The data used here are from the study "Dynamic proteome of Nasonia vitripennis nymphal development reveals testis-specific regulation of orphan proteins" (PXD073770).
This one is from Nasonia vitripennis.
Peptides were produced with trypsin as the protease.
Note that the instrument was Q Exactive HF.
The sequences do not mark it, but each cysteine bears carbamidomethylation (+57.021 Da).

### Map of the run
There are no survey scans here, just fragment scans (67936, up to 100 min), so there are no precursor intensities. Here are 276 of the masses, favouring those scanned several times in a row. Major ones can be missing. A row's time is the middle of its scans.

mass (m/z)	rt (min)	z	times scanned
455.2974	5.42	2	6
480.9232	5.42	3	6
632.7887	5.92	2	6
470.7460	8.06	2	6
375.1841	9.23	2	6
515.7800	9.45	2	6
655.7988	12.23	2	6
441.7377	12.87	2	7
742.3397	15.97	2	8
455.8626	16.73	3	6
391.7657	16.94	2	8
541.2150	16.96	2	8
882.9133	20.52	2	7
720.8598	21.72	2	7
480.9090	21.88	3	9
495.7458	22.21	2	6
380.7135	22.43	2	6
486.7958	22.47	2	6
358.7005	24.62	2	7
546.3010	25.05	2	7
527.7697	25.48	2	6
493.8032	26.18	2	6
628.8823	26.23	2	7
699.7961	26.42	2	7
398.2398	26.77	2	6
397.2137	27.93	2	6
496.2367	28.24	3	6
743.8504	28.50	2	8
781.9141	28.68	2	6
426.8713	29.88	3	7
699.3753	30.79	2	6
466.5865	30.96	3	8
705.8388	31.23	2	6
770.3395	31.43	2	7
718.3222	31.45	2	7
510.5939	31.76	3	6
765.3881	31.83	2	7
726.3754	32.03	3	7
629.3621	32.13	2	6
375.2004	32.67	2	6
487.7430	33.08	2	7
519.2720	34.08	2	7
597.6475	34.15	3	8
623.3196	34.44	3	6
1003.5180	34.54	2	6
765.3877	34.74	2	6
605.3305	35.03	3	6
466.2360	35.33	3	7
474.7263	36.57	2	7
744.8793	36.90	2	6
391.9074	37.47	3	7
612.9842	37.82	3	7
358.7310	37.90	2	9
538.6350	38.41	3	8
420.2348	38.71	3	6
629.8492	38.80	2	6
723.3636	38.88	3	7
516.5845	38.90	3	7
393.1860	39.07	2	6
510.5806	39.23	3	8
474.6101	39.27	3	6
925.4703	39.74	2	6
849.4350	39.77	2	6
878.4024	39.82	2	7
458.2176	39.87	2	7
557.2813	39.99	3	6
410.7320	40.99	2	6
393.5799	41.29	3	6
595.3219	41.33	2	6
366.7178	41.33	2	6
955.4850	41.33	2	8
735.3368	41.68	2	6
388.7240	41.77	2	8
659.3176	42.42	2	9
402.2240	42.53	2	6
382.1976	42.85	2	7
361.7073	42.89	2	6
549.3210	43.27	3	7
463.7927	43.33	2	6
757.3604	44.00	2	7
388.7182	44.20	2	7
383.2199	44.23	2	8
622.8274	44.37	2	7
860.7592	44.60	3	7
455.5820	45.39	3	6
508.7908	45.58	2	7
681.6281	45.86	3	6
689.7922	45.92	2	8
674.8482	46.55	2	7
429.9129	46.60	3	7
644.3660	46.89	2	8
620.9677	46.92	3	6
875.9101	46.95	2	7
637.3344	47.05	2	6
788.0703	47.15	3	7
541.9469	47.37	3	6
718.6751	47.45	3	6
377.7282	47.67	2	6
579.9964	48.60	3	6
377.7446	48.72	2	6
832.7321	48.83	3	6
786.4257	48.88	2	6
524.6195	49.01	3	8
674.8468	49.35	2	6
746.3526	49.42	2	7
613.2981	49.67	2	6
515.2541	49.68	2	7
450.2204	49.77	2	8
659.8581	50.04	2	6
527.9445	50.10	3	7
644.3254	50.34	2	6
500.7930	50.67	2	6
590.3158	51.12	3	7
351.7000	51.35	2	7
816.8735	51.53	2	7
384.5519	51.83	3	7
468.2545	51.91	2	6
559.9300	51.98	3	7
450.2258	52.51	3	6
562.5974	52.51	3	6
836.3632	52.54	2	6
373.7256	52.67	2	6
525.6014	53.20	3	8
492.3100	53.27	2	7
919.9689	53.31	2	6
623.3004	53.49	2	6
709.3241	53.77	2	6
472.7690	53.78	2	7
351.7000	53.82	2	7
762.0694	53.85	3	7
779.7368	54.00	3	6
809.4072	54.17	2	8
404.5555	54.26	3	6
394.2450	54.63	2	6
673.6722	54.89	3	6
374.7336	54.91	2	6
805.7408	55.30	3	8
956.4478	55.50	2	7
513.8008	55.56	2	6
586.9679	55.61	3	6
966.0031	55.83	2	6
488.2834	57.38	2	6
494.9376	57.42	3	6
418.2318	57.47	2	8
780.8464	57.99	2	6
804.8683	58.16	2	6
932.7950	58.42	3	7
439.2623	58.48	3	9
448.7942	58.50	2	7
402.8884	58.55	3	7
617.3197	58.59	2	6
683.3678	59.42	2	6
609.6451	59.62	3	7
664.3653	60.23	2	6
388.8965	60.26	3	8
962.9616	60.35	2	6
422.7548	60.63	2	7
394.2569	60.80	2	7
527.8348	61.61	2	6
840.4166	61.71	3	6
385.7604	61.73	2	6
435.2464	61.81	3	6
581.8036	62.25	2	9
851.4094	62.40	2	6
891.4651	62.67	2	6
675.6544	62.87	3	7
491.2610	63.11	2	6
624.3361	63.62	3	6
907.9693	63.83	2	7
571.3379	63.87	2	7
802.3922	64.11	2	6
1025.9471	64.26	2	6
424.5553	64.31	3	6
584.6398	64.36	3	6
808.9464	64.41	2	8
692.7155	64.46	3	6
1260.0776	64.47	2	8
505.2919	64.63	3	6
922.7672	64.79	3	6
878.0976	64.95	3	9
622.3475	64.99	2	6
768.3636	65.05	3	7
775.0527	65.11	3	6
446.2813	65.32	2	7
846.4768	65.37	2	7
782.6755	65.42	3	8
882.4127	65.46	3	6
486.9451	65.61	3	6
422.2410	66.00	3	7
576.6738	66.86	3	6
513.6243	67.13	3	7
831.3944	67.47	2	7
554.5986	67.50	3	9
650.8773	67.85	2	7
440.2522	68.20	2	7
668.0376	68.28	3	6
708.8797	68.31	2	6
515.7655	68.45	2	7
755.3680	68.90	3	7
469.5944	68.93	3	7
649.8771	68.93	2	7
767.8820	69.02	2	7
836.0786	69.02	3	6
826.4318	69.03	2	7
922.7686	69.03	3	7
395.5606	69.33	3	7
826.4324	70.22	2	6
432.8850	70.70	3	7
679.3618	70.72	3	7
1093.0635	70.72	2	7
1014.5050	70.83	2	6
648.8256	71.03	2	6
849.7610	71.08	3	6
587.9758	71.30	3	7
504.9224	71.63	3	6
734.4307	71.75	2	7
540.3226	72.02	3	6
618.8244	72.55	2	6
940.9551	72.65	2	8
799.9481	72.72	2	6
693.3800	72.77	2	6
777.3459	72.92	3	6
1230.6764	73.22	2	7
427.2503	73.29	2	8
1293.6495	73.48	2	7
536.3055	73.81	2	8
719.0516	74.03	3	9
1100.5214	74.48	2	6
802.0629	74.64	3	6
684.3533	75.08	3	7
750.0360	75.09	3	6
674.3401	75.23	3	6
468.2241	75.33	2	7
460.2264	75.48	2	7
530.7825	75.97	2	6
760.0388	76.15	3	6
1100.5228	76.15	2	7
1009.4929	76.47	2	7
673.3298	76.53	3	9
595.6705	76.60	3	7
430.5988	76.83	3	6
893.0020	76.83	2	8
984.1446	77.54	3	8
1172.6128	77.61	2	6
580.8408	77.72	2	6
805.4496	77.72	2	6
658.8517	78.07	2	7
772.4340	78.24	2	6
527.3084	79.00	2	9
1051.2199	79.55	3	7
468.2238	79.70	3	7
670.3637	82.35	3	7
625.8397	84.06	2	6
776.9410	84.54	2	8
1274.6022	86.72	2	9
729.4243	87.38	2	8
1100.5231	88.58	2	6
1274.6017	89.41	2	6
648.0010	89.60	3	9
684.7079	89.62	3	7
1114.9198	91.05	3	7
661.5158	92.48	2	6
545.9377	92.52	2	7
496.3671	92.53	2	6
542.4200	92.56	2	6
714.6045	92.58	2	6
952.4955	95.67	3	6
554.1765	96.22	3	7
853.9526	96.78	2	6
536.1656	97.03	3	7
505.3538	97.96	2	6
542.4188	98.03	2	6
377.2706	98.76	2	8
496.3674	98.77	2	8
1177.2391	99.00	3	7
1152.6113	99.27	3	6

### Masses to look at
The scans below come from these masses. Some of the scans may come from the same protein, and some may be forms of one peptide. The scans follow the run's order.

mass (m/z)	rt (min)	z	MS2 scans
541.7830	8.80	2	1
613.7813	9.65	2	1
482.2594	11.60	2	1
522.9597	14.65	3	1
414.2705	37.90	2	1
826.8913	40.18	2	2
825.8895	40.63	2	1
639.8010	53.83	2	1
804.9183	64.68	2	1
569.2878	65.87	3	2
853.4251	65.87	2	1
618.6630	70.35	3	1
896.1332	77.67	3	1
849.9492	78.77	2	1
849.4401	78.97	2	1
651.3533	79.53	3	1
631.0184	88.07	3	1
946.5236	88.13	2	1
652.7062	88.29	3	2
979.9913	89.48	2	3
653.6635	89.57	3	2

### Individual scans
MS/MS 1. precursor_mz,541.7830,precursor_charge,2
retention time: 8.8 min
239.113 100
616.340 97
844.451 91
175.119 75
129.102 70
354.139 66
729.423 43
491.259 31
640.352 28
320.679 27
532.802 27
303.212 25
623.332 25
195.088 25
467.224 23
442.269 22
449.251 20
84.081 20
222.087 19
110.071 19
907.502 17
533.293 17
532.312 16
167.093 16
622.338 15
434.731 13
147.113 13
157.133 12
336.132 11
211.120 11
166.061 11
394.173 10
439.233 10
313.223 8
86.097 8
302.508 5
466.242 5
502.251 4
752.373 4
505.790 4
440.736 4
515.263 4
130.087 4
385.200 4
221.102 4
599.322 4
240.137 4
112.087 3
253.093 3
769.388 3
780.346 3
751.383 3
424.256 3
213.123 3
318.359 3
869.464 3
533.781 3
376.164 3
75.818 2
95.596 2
Putative peptide: THDIPSEKR, 99%
Protein: Microtubule-associated protein futsch (A0A7M7HGD8)
Annotated peaks: {"175.119": "y1 +R", "303.212": "y2 +K", "616.340": "y5 +PSE", "729.423": "y6 +I", "844.451": "y7 +D", "491.259": "y8++ +H", "239.113": "b2 +TH", "354.139": "b3 +D", "467.224": "b4 +I", "780.346": "b7 +PSE", "221.102": "b2-H2O", "336.132": "b3-H2O", "211.120": "a2", "439.233": "a4", "253.093": "internal-HD", "84.081": "K-NH3 immonium", "86.097": "L/I immonium", "110.071": "H immonium", "112.087": "R-NH3 immonium"}

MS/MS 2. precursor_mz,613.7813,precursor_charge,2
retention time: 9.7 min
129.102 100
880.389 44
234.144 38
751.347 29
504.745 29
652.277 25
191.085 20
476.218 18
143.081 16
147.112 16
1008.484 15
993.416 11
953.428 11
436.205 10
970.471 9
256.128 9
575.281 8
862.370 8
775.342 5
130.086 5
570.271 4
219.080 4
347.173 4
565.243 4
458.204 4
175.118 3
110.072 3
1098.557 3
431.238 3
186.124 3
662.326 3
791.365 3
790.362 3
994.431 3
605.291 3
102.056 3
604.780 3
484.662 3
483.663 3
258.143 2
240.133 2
Putative peptide: SMKEVSESDSK, 99%
Protein: Microtubule-associated protein futsch (A0A7M7HGD8)
Annotated peaks: {"147.112": "y1 +K", "234.144": "y2 +S", "436.205": "y4 +SD", "565.243": "y5 +E", "652.277": "y6 +S", "751.347": "y7 +V", "880.389": "y8 +E", "1008.484": "y9 +K", "504.745": "y9++", "570.271": "y10++ +M", "219.080": "b2 +SM", "347.173": "b3 +K", "476.218": "b4 +E", "575.281": "b5 +V", "662.326": "b6 +S", "791.365": "b7 +E", "993.416": "b9 +SD", "129.102": "y1-H2O", "130.086": "y1-NH3", "862.370": "y8-H2O", "458.204": "b4-H2O", "191.085": "a2", "604.780": "precursor-H2O++", "240.133": "internal-KE-H2O", "258.143": "internal-KE", "102.056": "E immonium"}

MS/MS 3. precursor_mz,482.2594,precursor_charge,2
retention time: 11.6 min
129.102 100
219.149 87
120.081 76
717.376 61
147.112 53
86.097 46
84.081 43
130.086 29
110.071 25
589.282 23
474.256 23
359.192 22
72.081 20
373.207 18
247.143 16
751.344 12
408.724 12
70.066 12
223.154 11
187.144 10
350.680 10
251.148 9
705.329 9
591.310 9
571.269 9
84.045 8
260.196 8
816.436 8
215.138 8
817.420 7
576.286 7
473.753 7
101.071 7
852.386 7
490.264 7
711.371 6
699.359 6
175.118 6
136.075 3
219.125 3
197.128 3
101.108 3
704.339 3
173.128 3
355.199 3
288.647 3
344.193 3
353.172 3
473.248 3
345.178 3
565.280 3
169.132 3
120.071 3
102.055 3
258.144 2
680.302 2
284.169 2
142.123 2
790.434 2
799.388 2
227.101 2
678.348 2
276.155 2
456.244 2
Putative peptide: FVKDTPEK, 99%
Protein: Microtubule-associated protein futsch (A0A7M7HGD8)
Annotated peaks: {"147.112": "y1 +K", "276.155": "y2 +E", "373.207": "y3 +P", "474.256": "y4 +T", "589.282": "y5 +D", "717.376": "y6 +K", "359.192": "y6++", "816.436": "y7 +V", "408.724": "y7++", "247.143": "b2 +FV", "490.264": "b4 +KD", "591.310": "b5 +T", "129.102": "y1-H2O", "130.086": "y1-NH3", "258.144": "y2-H2O", "355.199": "y3-H2O", "456.244": "y4-H2O", "571.269": "y5-H2O", "699.359": "y6-H2O", "350.680": "y6-NH3++", "799.388": "b7-H2O", "219.149": "a2", "473.248": "precursor-H2O++", "473.753": "precursor-NH3++", "227.101": "internal-PE", "345.178": "internal-KDT", "70.066": "P immonium", "72.081": "V immonium", "84.045": "E-H2O immonium", "84.081": "K-NH3 immonium", "101.108": "K immonium", "102.055": "E immonium", "120.081": "F immonium"}

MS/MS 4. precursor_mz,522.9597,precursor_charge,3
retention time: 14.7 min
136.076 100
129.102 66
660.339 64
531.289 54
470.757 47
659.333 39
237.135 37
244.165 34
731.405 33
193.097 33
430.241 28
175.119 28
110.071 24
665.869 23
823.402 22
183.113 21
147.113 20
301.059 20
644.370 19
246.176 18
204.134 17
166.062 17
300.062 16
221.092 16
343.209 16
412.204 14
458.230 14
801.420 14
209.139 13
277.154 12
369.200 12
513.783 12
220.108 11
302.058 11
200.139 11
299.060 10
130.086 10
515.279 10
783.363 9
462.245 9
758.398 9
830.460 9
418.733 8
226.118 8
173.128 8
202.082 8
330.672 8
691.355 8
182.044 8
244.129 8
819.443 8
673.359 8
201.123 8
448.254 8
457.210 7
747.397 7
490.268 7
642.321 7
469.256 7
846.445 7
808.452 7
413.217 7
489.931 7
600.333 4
Putative peptide: VHKDKEVSLTSPAR, 99%
Protein: Microtubule-associated protein futsch (A0A7M7HGD8)
Annotated peaks: {"175.119": "y1 +R", "343.209": "y3 +PA", "430.241": "y4 +S", "531.289": "y5 +T", "644.370": "y6 +L", "731.405": "y7 +S", "830.460": "y8 +V", "665.869": "y12++", "489.931": "y13+++ +H", "237.135": "b2 +VH", "369.200": "b6++", "418.733": "b7++ +V", "462.245": "b8++ +S", "413.217": "y4-NH3", "819.443": "b7-NH3", "209.139": "a2", "110.071": "H immonium", "490.268": "y13+++ 13C"}

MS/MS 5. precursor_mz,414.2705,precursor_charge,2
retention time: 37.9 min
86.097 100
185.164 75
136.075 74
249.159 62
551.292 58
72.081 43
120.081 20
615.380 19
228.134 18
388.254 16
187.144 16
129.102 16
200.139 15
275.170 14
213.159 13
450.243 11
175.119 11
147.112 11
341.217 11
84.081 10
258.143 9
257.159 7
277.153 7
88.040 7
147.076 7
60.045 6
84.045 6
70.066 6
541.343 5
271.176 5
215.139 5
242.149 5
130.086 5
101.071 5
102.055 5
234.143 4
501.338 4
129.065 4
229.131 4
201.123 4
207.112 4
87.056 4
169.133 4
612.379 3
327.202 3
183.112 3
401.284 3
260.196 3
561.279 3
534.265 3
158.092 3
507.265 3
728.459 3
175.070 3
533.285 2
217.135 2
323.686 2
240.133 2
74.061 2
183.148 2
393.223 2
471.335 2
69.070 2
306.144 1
Putative peptide: VINIIQK, 98%
Protein: Microtubule-associated protein futsch (A0A7M7HGD8)
Annotated peaks: {"147.112": "y1 +K", "275.170": "y2 +Q", "388.254": "y3 +I", "501.338": "y4 +I", "615.380": "y5 +N", "728.459": "y6 +I", "213.159": "b2 +VI", "327.202": "b3 +N", "129.102": "y1-H2O", "130.086": "y1-NH3", "257.159": "y2-H2O", "258.143": "y2-NH3", "185.164": "a2", "200.139": "internal-IN-CO", "228.134": "internal-IN", "242.149": "internal-IQ", "341.217": "internal-INI", "72.081": "V immonium", "84.045": "Q-NH3 immonium", "84.081": "K-NH3 immonium", "86.097": "L/I immonium", "87.056": "N immonium", "101.071": "Q immonium"}

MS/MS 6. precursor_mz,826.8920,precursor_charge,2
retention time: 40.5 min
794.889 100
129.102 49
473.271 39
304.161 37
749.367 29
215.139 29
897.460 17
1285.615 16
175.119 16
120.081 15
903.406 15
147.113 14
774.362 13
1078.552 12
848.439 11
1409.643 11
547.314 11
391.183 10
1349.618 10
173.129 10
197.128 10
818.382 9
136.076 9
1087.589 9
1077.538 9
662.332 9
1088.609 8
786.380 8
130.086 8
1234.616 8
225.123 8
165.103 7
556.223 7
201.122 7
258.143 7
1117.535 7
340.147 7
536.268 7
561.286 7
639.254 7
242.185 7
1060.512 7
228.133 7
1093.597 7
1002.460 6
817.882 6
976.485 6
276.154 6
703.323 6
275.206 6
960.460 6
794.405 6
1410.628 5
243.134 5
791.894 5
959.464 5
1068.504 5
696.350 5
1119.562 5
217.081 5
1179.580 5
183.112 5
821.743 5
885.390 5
Putative peptide: EIDDTTQVSTGIDEK at M+2, 99%
Protein: Microtubule-associated protein futsch (A0A7M7HGD8)
Annotated peaks: {"147.113": "y1 +K", "276.154": "y2 +E", "391.183": "y3 +D", "561.286": "y5 +GI", "662.332": "y6 +T", "749.367": "y7 +S", "848.439": "y8 +V", "976.485": "y9 +Q", "1077.538": "y10 +T", "243.134": "b2 +EI", "129.102": "y1-H2O", "130.086": "y1-NH3", "258.143": "y2-H2O", "959.464": "y9-NH3", "1060.512": "y10-NH3", "225.123": "b2-H2O", "340.147": "b3-H2O", "556.223": "b5-H2O", "885.390": "b8-NH3", "215.139": "a2", "960.460": "y9-NH3 13C"}

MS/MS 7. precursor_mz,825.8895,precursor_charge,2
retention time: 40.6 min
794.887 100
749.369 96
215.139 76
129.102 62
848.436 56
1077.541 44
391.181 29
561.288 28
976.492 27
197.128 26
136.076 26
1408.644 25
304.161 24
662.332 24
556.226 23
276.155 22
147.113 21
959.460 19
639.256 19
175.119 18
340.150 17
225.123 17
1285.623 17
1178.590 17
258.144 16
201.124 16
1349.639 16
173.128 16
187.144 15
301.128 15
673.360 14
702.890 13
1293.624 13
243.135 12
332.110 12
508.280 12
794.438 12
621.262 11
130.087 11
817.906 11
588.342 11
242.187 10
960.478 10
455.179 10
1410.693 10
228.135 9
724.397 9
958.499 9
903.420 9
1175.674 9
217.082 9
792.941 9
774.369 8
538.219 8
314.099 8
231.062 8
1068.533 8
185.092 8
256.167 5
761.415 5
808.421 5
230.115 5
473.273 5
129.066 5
Putative peptide: EIDDTTQVSTGIDEK, 99%
Protein: Microtubule-associated protein futsch (A0A7M7HGD8)
Annotated peaks: {"147.113": "y1 +K", "276.155": "y2 +E", "391.181": "y3 +D", "561.288": "y5 +GI", "662.332": "y6 +T", "749.369": "y7 +S", "848.436": "y8 +V", "976.492": "y9 +Q", "1077.541": "y10 +T", "1178.590": "y11 +T", "1293.624": "y12 +D", "1408.644": "y13 +D", "243.135": "b2 +EI", "129.102": "y1-H2O", "130.087": "y1-NH3", "258.144": "y2-H2O", "959.460": "y9-NH3", "225.123": "b2-H2O", "340.150": "b3-H2O", "455.179": "b4-H2O", "556.226": "b5-H2O", "215.139": "a2", "217.082": "internal-DT", "228.135": "internal-QV", "230.115": "internal-TQ", "231.062": "internal-DD", "314.099": "internal-DDT-H2O", "332.110": "internal-DDT"}

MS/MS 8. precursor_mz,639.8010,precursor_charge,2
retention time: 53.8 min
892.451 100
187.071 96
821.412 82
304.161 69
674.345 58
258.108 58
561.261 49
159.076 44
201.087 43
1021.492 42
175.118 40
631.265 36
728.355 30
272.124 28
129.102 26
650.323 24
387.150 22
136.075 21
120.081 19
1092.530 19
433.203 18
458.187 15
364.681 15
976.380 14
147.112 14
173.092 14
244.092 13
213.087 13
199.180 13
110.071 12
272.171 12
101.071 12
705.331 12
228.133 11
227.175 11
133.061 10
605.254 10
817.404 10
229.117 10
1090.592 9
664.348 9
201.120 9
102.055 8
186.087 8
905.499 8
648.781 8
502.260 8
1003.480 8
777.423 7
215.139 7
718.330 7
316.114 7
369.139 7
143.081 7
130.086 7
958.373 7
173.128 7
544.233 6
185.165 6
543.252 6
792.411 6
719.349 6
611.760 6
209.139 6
Putative peptide: DAAEAFIQEER, 99%
Protein: Microtubule-associated protein futsch (A0A7M7HGD8)
Annotated peaks: {"175.118": "y1 +R", "304.161": "y2 +E", "433.203": "y3 +E", "561.261": "y4 +Q", "674.345": "y5 +I", "821.412": "y6 +F", "892.451": "y7 +A", "1021.492": "y8 +E", "1092.530": "y9 +A", "187.071": "b2 +DA", "258.108": "b3 +A", "387.150": "b4 +E", "458.187": "b5 +A", "605.254": "b6 +F", "543.252": "y4-H2O", "544.233": "y4-NH3", "1003.480": "y8-H2O", "369.139": "b4-H2O", "159.076": "a2", "143.081": "internal-AA", "173.092": "internal-AE-CO", "201.087": "internal-AE", "272.124": "internal-AAE", "101.071": "Q immonium", "102.055": "E immonium", "120.081": "F immonium"}

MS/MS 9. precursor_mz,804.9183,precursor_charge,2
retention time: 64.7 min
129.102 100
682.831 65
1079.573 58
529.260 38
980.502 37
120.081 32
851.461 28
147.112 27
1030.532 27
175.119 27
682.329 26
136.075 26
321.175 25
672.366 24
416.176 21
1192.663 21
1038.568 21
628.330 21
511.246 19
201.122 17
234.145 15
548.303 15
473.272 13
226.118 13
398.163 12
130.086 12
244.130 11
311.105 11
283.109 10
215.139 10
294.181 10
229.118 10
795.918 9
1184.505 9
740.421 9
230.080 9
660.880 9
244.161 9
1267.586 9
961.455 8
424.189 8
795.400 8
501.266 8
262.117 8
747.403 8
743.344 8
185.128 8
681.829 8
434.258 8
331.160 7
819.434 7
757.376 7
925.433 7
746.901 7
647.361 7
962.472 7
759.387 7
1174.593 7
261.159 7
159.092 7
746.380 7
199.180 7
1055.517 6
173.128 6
Putative peptide: DGDKIVEGFVNISSK at M+1, 99%
Protein: Microtubule-associated protein futsch (A0A7M7HGD8)
Annotated peaks: {"147.112": "y1 +K", "234.145": "y2 +S", "321.175": "y3 +S", "434.258": "y4 +I", "548.303": "y5 +N", "647.361": "y6 +V", "851.461": "y8 +GF", "980.502": "y9 +E", "1079.573": "y10 +V", "1192.663": "y11 +I", "660.880": "y12++ +K", "746.901": "y14++ +GD", "416.176": "b4", "529.260": "b5 +I", "628.330": "b6 +V", "757.376": "b7 +E", "961.455": "b9 +GF", "129.102": "y1-H2O", "130.086": "y1-NH3", "398.163": "b4-H2O", "511.246": "b5-H2O", "501.266": "a5", "795.400": "precursor-H2O++", "173.128": "internal-IS-CO", "201.122": "internal-IS", "229.118": "internal-VE", "244.130": "internal-DK", "120.081": "F immonium", "747.403": "y14++ 13C"}

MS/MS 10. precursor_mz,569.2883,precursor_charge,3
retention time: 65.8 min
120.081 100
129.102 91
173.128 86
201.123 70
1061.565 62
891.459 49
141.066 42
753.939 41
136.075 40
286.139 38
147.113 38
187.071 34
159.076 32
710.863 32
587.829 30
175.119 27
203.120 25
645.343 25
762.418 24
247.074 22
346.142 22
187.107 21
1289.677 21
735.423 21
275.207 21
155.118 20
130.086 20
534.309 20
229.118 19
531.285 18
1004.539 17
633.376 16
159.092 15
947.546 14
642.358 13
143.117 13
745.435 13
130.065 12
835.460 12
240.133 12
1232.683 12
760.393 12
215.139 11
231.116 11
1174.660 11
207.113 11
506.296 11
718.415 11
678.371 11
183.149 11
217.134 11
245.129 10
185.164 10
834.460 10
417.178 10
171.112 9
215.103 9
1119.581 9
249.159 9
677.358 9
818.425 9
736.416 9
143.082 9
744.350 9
Putative peptide: ADVMDLGLEEVCVKK, 99%
Protein: Microtubule-associated protein futsch (A0A7M7HGD8)
Annotated peaks: {"147.113": "y1 +K", "275.207": "y2 +K", "534.309": "y4 +CV", "633.376": "y5 +V", "762.418": "y6 +E", "891.459": "y7 +E", "1004.539": "y8 +L", "1061.565": "y9 +G", "531.285": "y9++", "1174.660": "y10 +L", "587.829": "y10++", "1289.677": "y11 +D", "645.343": "y11++", "710.863": "y12++ +M", "760.393": "y13++ +V", "187.071": "b2 +AD", "286.139": "b3 +V", "417.178": "b4 +M", "129.102": "y1-H2O", "130.086": "y1-NH3", "159.076": "a2", "346.142": "internal-DVM"}

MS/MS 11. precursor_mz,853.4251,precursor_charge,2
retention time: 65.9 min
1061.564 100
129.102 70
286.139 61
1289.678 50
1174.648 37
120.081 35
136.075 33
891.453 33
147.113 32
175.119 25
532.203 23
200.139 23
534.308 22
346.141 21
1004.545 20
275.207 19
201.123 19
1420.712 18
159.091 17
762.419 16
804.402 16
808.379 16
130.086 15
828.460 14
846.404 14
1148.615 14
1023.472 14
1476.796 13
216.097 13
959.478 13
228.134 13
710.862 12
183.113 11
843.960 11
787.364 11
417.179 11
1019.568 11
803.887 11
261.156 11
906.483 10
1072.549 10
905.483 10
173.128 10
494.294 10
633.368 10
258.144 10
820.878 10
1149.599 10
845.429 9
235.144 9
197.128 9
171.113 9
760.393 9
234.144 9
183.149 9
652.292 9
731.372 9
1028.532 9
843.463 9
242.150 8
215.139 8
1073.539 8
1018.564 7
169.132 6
The same neutral mass as scan 10, at another charge and at about the same time. The peaks in common include scan 10's y6, y7, y8, y9, y10, y11, y12++ and y13++.
Putative peptide: ADVMDLGLEEVCVKK, 99%
Protein: Microtubule-associated protein futsch (A0A7M7HGD8)
Annotated peaks: {"147.113": "y1 +K", "275.207": "y2 +K", "534.308": "y4 +CV", "633.368": "y5 +V", "762.419": "y6 +E", "891.453": "y7 +E", "1004.545": "y8 +L", "1061.564": "y9 +G", "1174.648": "y10 +L", "1289.678": "y11 +D", "1420.712": "y12 +M", "710.862": "y12++", "760.393": "y13++ +V", "286.139": "b3 +ADV", "417.179": "b4 +M", "532.203": "b5 +D", "129.102": "y1-H2O", "130.086": "y1-NH3", "258.144": "a3", "171.113": "internal-LG", "346.141": "internal-DVM"}

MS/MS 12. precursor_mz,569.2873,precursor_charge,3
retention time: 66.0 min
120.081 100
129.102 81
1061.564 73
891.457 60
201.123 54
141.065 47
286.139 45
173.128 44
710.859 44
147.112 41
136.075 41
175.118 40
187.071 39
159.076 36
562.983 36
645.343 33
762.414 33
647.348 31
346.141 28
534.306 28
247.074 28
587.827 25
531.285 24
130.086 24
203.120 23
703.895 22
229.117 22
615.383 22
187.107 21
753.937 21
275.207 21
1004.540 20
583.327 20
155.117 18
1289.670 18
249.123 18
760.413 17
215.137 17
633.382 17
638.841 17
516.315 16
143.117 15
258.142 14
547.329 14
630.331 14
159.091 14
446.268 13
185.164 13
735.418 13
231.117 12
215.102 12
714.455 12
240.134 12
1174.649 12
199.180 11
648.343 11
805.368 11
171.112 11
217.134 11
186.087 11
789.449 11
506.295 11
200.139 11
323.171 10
The same precursor as scan 10 and at about the same time. Recurring here: that scan's y8, y9, y9++, y10, y10++, y11, y11++ and y12++.
Putative peptide: ADVMDLGLEEVCVKK, 99%
Protein: Microtubule-associated protein futsch (A0A7M7HGD8)
Annotated peaks: {"147.112": "y1 +K", "275.207": "y2 +K", "534.306": "y4 +CV", "762.414": "y6 +EV", "891.457": "y7 +E", "1004.540": "y8 +L", "1061.564": "y9 +G", "531.285": "y9++", "1174.649": "y10 +L", "587.827": "y10++", "1289.670": "y11 +D", "645.343": "y11++", "710.859": "y12++ +M", "187.071": "b2 +AD", "286.139": "b3 +V", "129.102": "y1-H2O", "130.086": "y1-NH3", "159.076": "a2", "258.142": "a3", "346.141": "internal-DVM"}

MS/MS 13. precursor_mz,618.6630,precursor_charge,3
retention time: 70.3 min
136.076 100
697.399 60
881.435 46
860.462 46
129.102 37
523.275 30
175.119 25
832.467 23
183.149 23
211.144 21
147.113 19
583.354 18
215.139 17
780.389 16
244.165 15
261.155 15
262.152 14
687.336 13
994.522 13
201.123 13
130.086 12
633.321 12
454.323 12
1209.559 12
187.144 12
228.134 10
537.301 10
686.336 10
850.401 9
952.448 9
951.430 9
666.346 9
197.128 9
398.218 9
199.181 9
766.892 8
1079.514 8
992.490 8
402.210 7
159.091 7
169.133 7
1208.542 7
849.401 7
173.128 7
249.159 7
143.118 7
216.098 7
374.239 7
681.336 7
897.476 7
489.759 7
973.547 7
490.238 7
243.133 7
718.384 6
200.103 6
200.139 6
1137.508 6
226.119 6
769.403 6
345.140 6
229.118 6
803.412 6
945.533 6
Putative peptide: RLAIENYITNEYLNK, 99%
Protein: Microtubule-associated protein futsch (A0A7M7HGD8)
Annotated peaks: {"147.113": "y1 +K", "261.155": "y2 +N", "374.239": "y3 +L", "537.301": "y4 +Y", "666.346": "y5 +E", "780.389": "y6 +N", "881.435": "y7 +T", "994.522": "y8 +I", "583.354": "b5", "697.399": "b6 +N", "860.462": "b7 +Y", "973.547": "b8 +I", "129.102": "y1-H2O", "130.086": "y1-NH3", "832.467": "a7", "187.144": "internal-IT-CO", "197.128": "internal-IT-H2O", "200.139": "internal-LN-CO", "215.139": "internal-IT", "216.098": "internal-TN", "228.134": "internal-LN", "243.133": "internal-IE", "345.140": "internal-TNE", "136.076": "Y immonium"}

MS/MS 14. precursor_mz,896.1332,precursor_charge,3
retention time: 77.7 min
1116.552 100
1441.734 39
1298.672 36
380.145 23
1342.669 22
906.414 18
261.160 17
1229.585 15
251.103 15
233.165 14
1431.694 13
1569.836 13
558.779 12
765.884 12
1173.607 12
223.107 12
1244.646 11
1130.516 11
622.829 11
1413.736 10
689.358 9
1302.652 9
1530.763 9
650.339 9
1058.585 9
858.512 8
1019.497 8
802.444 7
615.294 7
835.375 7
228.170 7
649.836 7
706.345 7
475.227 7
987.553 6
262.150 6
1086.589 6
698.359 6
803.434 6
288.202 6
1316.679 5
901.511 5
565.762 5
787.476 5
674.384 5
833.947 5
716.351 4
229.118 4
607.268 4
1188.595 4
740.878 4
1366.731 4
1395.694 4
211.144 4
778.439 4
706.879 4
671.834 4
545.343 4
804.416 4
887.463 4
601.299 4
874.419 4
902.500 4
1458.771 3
Putative peptide: ICEDLLRDDVLVKPIAEVESESR at M+1, 99%
Protein: Microtubule-associated protein futsch (A0A7M7HGD8)
Annotated peaks: {"262.150": "y2 +SR", "607.268": "y5 +ESE", "706.345": "y6 +V", "835.375": "y7 +E", "906.414": "y8 +A", "1019.497": "y9 +I", "1116.552": "y10 +P", "558.779": "y10++", "1244.646": "y11 +K", "622.829": "y11++", "778.439": "y14++ +VLV", "1130.516": "b9", "565.762": "b9++", "1229.585": "b10 +V", "615.294": "b10++", "1342.669": "b11 +L", "671.834": "b11++", "1441.734": "b12 +V", "1569.836": "b13 +K", "833.947": "b14++ +P", "1413.736": "a12", "211.144": "internal-PI", "228.170": "internal-VK", "229.118": "internal-DL"}

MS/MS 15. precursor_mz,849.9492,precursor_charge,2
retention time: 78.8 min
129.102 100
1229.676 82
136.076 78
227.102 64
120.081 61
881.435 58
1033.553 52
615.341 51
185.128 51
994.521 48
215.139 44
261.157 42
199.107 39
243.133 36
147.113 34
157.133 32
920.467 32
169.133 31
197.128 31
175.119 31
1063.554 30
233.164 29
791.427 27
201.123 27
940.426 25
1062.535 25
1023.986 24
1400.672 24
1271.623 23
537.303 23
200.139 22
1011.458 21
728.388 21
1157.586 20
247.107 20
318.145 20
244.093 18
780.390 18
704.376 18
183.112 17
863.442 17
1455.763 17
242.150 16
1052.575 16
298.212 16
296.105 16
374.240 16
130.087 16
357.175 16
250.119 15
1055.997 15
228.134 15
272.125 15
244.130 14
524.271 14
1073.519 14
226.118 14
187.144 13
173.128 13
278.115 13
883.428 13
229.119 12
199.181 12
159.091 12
Putative peptide: LAIENYITNEYLNK at M+1, 99%
Protein: Microtubule-associated protein futsch (A0A7M7HGD8)
Annotated peaks: {"147.113": "y1 +K", "261.157": "y2 +N", "374.240": "y3 +L", "537.303": "y4 +Y", "780.390": "y6 +NE", "881.435": "y7 +T", "994.521": "y8 +I", "1157.586": "y9 +Y", "1271.623": "y10 +N", "1400.672": "y11 +E", "185.128": "b2 +LA", "298.212": "b3 +I", "129.102": "y1-H2O", "130.087": "y1-NH3", "244.130": "y2-NH3", "524.271": "b5-NH3", "157.133": "a2", "357.175": "internal-IEN", "136.076": "Y immonium"}

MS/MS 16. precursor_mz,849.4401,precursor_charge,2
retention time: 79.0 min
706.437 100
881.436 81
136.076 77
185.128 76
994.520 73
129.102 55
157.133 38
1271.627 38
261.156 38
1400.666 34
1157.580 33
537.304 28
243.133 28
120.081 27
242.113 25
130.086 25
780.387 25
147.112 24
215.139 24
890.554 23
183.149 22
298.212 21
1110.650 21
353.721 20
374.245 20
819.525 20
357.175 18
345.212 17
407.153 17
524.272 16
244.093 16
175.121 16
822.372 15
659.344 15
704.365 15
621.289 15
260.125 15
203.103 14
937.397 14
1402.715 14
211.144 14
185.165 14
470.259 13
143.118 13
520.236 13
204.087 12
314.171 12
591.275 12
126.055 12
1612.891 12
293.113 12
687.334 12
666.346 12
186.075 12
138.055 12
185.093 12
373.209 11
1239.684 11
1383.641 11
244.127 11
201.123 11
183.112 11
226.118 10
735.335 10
Relative to scan 13, this peptide measures about 156.10 Da lighter. Recurring here: that scan's y1, y2, y4, y5, y6, y7 and y8. Shifted by that mass: scan 13's b7 to 704.365 (b6 here).
Putative peptide: LAIENYITNEYLNK, 99%
Protein: Microtubule-associated protein futsch (A0A7M7HGD8)
Annotated peaks: {"147.112": "y1 +K", "261.156": "y2 +N", "537.304": "y4 +YL", "666.346": "y5 +E", "780.387": "y6 +N", "881.436": "y7 +T", "994.520": "y8 +I", "1157.580": "y9 +Y", "1271.627": "y10 +N", "1400.666": "y11 +E", "185.128": "b2 +LA", "298.212": "b3 +I", "704.365": "b6 +ENY", "129.102": "y1-H2O", "130.086": "y1-NH3", "244.127": "y2-NH3", "1383.641": "y11-NH3", "524.272": "b5-NH3", "687.334": "b6-NH3", "157.133": "a2", "215.139": "internal-IT", "243.133": "internal-IE", "244.093": "internal-EN", "293.113": "internal-EY", "314.171": "internal-AIE", "357.175": "internal-IEN", "407.153": "internal-ENY", "136.076": "Y immonium"}

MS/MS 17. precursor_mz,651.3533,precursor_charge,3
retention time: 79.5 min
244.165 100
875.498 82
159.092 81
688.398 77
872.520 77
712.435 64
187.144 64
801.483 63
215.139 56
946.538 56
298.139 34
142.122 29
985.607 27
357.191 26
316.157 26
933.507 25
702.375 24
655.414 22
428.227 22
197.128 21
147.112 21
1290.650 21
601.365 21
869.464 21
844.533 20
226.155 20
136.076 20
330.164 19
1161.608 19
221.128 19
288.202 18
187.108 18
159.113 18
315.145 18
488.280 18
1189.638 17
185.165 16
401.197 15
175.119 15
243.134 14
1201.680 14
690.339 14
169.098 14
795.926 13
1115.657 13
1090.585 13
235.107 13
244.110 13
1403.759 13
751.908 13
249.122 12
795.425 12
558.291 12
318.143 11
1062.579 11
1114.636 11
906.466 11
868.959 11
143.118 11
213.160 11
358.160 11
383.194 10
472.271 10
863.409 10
Putative peptide: ITFSVIEDISMKETIPK at M+1, 99%
Protein: Microtubule-associated protein futsch (A0A7M7HGD8)
Annotated peaks: {"147.112": "y1 +K", "244.165": "y2 +P", "933.507": "y8", "1161.608": "y10 +DI", "1290.650": "y11 +E", "702.375": "y12++ +I", "751.908": "y13++ +V", "795.425": "y14++ +S", "868.959": "y15++ +F", "215.139": "b2 +IT", "226.155": "y2-H2O", "197.128": "b2-H2O", "187.144": "a2", "358.160": "internal-IED", "795.926": "y14++ 13C", "869.464": "y15++ 13C"}

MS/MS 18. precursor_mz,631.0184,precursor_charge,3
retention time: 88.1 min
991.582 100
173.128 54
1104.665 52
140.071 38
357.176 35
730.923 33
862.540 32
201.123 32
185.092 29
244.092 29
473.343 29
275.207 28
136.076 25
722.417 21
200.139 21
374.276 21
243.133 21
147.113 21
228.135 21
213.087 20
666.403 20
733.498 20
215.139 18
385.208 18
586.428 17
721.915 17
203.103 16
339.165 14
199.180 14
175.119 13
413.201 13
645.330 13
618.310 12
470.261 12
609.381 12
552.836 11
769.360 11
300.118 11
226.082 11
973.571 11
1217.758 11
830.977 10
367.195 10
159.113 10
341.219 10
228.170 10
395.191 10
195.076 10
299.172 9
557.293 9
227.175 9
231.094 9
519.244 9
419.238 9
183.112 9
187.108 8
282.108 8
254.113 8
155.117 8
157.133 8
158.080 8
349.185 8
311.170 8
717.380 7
Putative peptide: ETSLENLIEEFIVVKK, 99%
Protein: Microtubule-associated protein futsch (A0A7M7HGD8)
Annotated peaks: {"147.113": "y1 +K", "275.207": "y2 +K", "374.276": "y3 +V", "473.343": "y4 +V", "586.428": "y5 +I", "733.498": "y6 +F", "862.540": "y7 +E", "991.582": "y8 +E", "1104.665": "y9 +I", "552.836": "y9++", "1217.758": "y10 +L", "609.381": "y10++", "666.403": "y11++ +N", "730.923": "y12++ +E", "830.977": "y14++ +SL", "231.094": "b2 +ET", "973.571": "y8-H2O", "721.915": "y12-H2O++", "213.087": "b2-H2O", "300.118": "b3-H2O", "413.201": "b4-H2O", "203.103": "a2", "173.128": "internal-SL-CO", "183.112": "internal-SL-H2O", "199.180": "internal-LI-CO", "200.139": "internal-NL-CO", "201.123": "internal-SL", "215.139": "internal-LE-CO", "226.082": "internal-EN-H2O", "227.175": "internal-LI", "228.135": "internal-NL", "228.170": "internal-VK", "243.133": "internal-LE", "244.092": "internal-EN", "339.165": "internal-LEN-H2O", "341.219": "internal-NLI", "357.176": "internal-LEN", "470.261": "internal-LENL", "519.244": "internal-IEEF", "722.417": "y12-H2O++ 13C"}

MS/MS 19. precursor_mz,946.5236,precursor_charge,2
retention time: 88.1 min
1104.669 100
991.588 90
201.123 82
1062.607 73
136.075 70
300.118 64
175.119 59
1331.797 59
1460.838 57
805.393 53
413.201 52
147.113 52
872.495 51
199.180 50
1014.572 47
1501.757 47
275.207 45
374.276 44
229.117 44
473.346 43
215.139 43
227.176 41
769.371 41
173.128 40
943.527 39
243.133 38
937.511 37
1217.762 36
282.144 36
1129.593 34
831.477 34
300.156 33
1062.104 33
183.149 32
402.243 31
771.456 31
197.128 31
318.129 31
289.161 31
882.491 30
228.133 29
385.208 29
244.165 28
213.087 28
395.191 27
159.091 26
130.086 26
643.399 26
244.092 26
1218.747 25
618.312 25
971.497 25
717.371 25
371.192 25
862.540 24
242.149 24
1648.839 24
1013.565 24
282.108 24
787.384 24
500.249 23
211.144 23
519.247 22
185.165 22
Putative peptide: ETSLENLIEEFIVVKK at M+1, 99%
Protein: Microtubule-associated protein futsch (A0A7M7HGD8)
Annotated peaks: {"147.113": "y1 +K", "275.207": "y2 +K", "374.276": "y3 +V", "473.346": "y4 +V", "862.540": "y7 +EFI", "991.588": "y8 +E", "1104.669": "y9 +I", "1217.762": "y10 +L", "1331.797": "y11 +N", "1460.838": "y12 +E", "318.129": "b3 +ETS", "787.384": "b7", "130.086": "y1-NH3", "872.495": "y15-H2O++", "213.087": "b2-H2O", "300.118": "b3-H2O", "413.201": "b4-H2O", "769.371": "b7-H2O", "937.511": "precursor-NH3++", "519.247": "internal-IEEF"}

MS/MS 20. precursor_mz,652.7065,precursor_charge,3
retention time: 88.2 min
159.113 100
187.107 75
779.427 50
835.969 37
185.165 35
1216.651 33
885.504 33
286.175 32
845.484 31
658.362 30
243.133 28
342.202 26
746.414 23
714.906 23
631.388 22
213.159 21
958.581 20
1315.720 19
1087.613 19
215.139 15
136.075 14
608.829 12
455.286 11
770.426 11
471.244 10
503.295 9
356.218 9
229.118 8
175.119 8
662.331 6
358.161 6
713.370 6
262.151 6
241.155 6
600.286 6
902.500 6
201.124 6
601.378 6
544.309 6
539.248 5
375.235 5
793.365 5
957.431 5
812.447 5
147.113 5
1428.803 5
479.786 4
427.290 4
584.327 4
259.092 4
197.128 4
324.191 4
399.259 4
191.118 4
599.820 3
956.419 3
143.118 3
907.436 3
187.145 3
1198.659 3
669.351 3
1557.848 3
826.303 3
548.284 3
Putative peptide: SVVIEIVEEIVDKQISR, 99%
Protein: Microtubule-associated protein futsch (A0A7M7HGD8)
Annotated peaks: {"175.119": "y1 +R", "262.151": "y2 +S", "375.235": "y3 +I", "503.295": "y4 +Q", "631.388": "y5 +K", "746.414": "y6 +D", "845.484": "y7 +V", "479.786": "y8++ +I", "1087.613": "y9 +E", "544.309": "y9++", "1216.651": "y10 +E", "608.829": "y10++", "1315.720": "y11 +V", "658.362": "y11++", "1428.803": "y12 +I", "714.906": "y12++", "1557.848": "y13 +E", "779.427": "y13++", "835.969": "y14++ +I", "885.504": "y15++ +V", "187.107": "b2 +SV", "286.175": "b3 +V", "399.259": "b4 +I", "599.820": "y10-H2O++", "770.426": "y13-H2O++", "159.113": "a2", "185.165": "internal-VI-CO", "201.124": "internal-IS", "213.159": "internal-VI", "215.139": "internal-IE-CO", "229.118": "internal-VE", "243.133": "internal-IE", "259.092": "internal-EE", "324.191": "internal-VIE-H2O", "342.202": "internal-VIE", "356.218": "internal-IEI", "358.161": "internal-VEE", "455.286": "internal-VIEI", "471.244": "internal-EIVE"}

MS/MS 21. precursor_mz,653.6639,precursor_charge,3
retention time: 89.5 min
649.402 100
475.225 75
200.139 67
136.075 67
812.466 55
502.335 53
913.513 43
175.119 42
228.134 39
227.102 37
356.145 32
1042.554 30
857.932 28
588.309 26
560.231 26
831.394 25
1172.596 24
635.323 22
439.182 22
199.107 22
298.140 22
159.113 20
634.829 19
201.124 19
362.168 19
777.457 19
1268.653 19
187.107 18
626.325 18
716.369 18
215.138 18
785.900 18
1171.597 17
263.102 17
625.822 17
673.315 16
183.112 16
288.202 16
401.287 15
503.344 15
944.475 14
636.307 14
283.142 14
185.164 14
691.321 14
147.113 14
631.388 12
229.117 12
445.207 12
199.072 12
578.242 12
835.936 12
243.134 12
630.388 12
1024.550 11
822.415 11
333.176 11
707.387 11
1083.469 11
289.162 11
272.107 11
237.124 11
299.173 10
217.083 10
Putative peptide: ESVFDIPEETYFTILR, 99%
Protein: Microtubule-associated protein futsch (A0A7M7HGD8)
Annotated peaks: {"175.119": "y1 +R", "288.202": "y2 +L", "401.287": "y3 +I", "502.335": "y4 +T", "649.402": "y5 +F", "812.466": "y6 +Y", "913.513": "y7 +T", "1042.554": "y8 +E", "1171.597": "y9 +E", "1268.653": "y10 +P", "634.829": "y10++", "822.415": "y13++ +FDI", "217.083": "b2 +ES", "578.242": "b5 +VFD", "691.321": "b6 +I", "631.388": "y5-H2O", "1024.550": "y8-H2O", "625.822": "y10-H2O++", "199.072": "b2-H2O", "298.140": "b3-H2O", "445.207": "b4-H2O", "560.231": "b5-H2O", "673.315": "b6-H2O", "159.113": "internal-SV-CO", "187.107": "internal-SV", "199.107": "internal-PE-CO", "201.124": "internal-DI-CO", "215.138": "internal-TI", "227.102": "internal-PE", "229.117": "internal-DI", "263.102": "internal-FD", "356.145": "internal-PEE", "362.168": "internal-VFD", "136.075": "Y immonium", "626.325": "y10-H2O++ 13C", "1172.596": "y9 13C"}

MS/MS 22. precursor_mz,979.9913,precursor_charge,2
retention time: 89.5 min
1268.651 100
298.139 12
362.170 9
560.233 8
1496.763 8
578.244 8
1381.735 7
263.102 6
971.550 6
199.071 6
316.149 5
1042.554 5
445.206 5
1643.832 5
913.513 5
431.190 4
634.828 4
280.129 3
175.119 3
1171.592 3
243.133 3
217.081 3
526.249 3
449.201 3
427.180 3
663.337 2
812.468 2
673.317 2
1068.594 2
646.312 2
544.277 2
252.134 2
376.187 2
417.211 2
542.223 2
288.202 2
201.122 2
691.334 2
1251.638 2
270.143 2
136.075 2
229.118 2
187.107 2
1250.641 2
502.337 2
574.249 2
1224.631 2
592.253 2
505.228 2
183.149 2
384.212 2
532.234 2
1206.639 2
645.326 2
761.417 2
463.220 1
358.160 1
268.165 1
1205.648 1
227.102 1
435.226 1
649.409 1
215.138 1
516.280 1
The same neutral mass as scan 21, in a different charge state and at about the same time. The peaks in common include scan 21's y4, y5, y6, y7, y8, y9, y10 and y10++.
Putative peptide: ESVFDIPEETYFTILR, 99%
Protein: Microtubule-associated protein futsch (A0A7M7HGD8)
Annotated peaks: {"175.119": "y1 +R", "288.202": "y2 +L", "502.337": "y4 +TI", "649.409": "y5 +F", "812.468": "y6 +Y", "913.513": "y7 +T", "1042.554": "y8 +E", "1171.592": "y9 +E", "1268.651": "y10 +P", "634.828": "y10++", "1381.735": "y11 +I", "1496.763": "y12 +D", "1643.832": "y13 +F", "217.081": "b2 +ES", "316.149": "b3 +V", "463.220": "b4 +F", "578.244": "b5 +D", "691.334": "b6 +I", "1250.641": "y10-H2O", "1251.638": "y10-NH3", "199.071": "b2-H2O", "298.139": "b3-H2O", "445.206": "b4-H2O", "560.233": "b5-H2O", "673.317": "b6-H2O", "435.226": "a4", "663.337": "a6", "187.107": "internal-SV", "215.138": "internal-TI", "227.102": "internal-PE", "263.102": "internal-FD", "362.170": "internal-VFD", "376.187": "internal-FDI", "449.201": "internal-SVFD", "136.075": "Y immonium"}
Probable second peptide in the scan: DLKLEQEVLPLGFTFSFPLSQQGLTK, 3+, precursor 979.20. Ions: b2 229.118, y7 761.417, y9 971.550, b9 1068.594, y11 1205.648

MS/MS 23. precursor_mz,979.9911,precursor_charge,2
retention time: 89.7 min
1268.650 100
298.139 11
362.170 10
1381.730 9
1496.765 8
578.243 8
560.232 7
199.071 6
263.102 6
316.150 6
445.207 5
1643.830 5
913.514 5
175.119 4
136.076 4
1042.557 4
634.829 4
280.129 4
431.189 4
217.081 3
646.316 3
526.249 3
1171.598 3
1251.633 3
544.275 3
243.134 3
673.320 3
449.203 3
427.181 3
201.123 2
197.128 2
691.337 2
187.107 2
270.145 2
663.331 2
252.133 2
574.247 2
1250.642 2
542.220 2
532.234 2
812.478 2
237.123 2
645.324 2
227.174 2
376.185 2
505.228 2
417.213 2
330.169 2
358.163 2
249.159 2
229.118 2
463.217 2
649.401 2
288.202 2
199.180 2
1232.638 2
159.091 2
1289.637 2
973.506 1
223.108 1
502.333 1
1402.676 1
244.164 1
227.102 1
Same precursor as scan 22 and at about the same time. Shared peaks include that scan's y7, y8, y9, y10, y10++, y11, y12 and y13.
Putative peptide: ESVFDIPEETYFTILR, 99%
Protein: Microtubule-associated protein futsch (A0A7M7HGD8)
Annotated peaks: {"175.119": "y1 +R", "288.202": "y2 +L", "502.333": "y4 +TI", "649.401": "y5 +F", "913.514": "y7 +TY", "1042.557": "y8 +E", "1171.598": "y9 +E", "1268.650": "y10 +P", "634.829": "y10++", "1381.730": "y11 +I", "1496.765": "y12 +D", "1643.830": "y13 +F", "217.081": "b2 +ES", "316.150": "b3 +V", "463.217": "b4 +F", "578.243": "b5 +D", "691.337": "b6 +I", "1250.642": "y10-H2O", "1251.633": "y10-NH3", "199.071": "b2-H2O", "298.139": "b3-H2O", "445.207": "b4-H2O", "560.232": "b5-H2O", "673.320": "b6-H2O", "663.331": "a6", "187.107": "internal-SV", "199.180": "internal-IL-CO", "201.123": "internal-DI-CO", "227.102": "internal-PE", "227.174": "internal-IL", "229.118": "internal-DI", "263.102": "internal-FD", "362.170": "internal-VFD", "376.185": "internal-FDI", "449.203": "internal-SVFD", "136.076": "Y immonium"}

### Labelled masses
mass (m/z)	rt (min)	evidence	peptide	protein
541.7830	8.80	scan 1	THDIPSEKR	Microtubule-associated protein futsch (A0A7M7HGD8)
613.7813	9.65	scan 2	SMKEVSESDSK	Microtubule-associated protein futsch (A0A7M7HGD8)
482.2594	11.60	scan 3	FVKDTPEK	Microtubule-associated protein futsch (A0A7M7HGD8)
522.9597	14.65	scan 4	VHKDKEVSLTSPAR	Microtubule-associated protein futsch (A0A7M7HGD8)
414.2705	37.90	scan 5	VINIIQK	Microtubule-associated protein futsch (A0A7M7HGD8)
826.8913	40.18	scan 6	EIDDTTQVSTGIDEK at M+2	Microtubule-associated protein futsch (A0A7M7HGD8)
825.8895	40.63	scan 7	EIDDTTQVSTGIDEK	Microtubule-associated protein futsch (A0A7M7HGD8)
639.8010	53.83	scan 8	DAAEAFIQEER	Microtubule-associated protein futsch (A0A7M7HGD8)
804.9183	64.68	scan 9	DGDKIVEGFVNISSK at M+1	Microtubule-associated protein futsch (A0A7M7HGD8)
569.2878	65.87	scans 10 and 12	ADVMDLGLEEVCVKK	Microtubule-associated protein futsch (A0A7M7HGD8)
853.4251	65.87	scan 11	ADVMDLGLEEVCVKK	Microtubule-associated protein futsch (A0A7M7HGD8)
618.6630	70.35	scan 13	RLAIENYITNEYLNK	Microtubule-associated protein futsch (A0A7M7HGD8)
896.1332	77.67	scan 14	ICEDLLRDDVLVKPIAEVESESR at M+1	Microtubule-associated protein futsch (A0A7M7HGD8)
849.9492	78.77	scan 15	LAIENYITNEYLNK at M+1	Microtubule-associated protein futsch (A0A7M7HGD8)
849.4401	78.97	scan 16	LAIENYITNEYLNK	Microtubule-associated protein futsch (A0A7M7HGD8)
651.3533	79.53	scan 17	ITFSVIEDISMKETIPK at M+1	Microtubule-associated protein futsch (A0A7M7HGD8)
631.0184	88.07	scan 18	ETSLENLIEEFIVVKK	Microtubule-associated protein futsch (A0A7M7HGD8)
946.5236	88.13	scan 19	ETSLENLIEEFIVVKK at M+1	Microtubule-associated protein futsch (A0A7M7HGD8)
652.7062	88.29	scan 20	SVVIEIVEEIVDKQISR	Microtubule-associated protein futsch (A0A7M7HGD8)
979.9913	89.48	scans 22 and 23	ESVFDIPEETYFTILR	Microtubule-associated protein futsch (A0A7M7HGD8)
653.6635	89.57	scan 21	ESVFDIPEETYFTILR	Microtubule-associated protein futsch (A0A7M7HGD8)

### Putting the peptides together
- Scans 1, 2, 3, 4, 5, 6, 7, 8, 9, 10, 11, 12, 13, 14, 15, 16, 17, 18, 19, 20, 21, 22 and 23: 16 peptides of Microtubule-associated protein futsch (A0A7M7HGD8). These scans cover residues 1614-1627, 1639-1676, 1745-1760, 1782-1788, 1809-1831, 1835-1925 and 1983-2001 of its 5421 residues.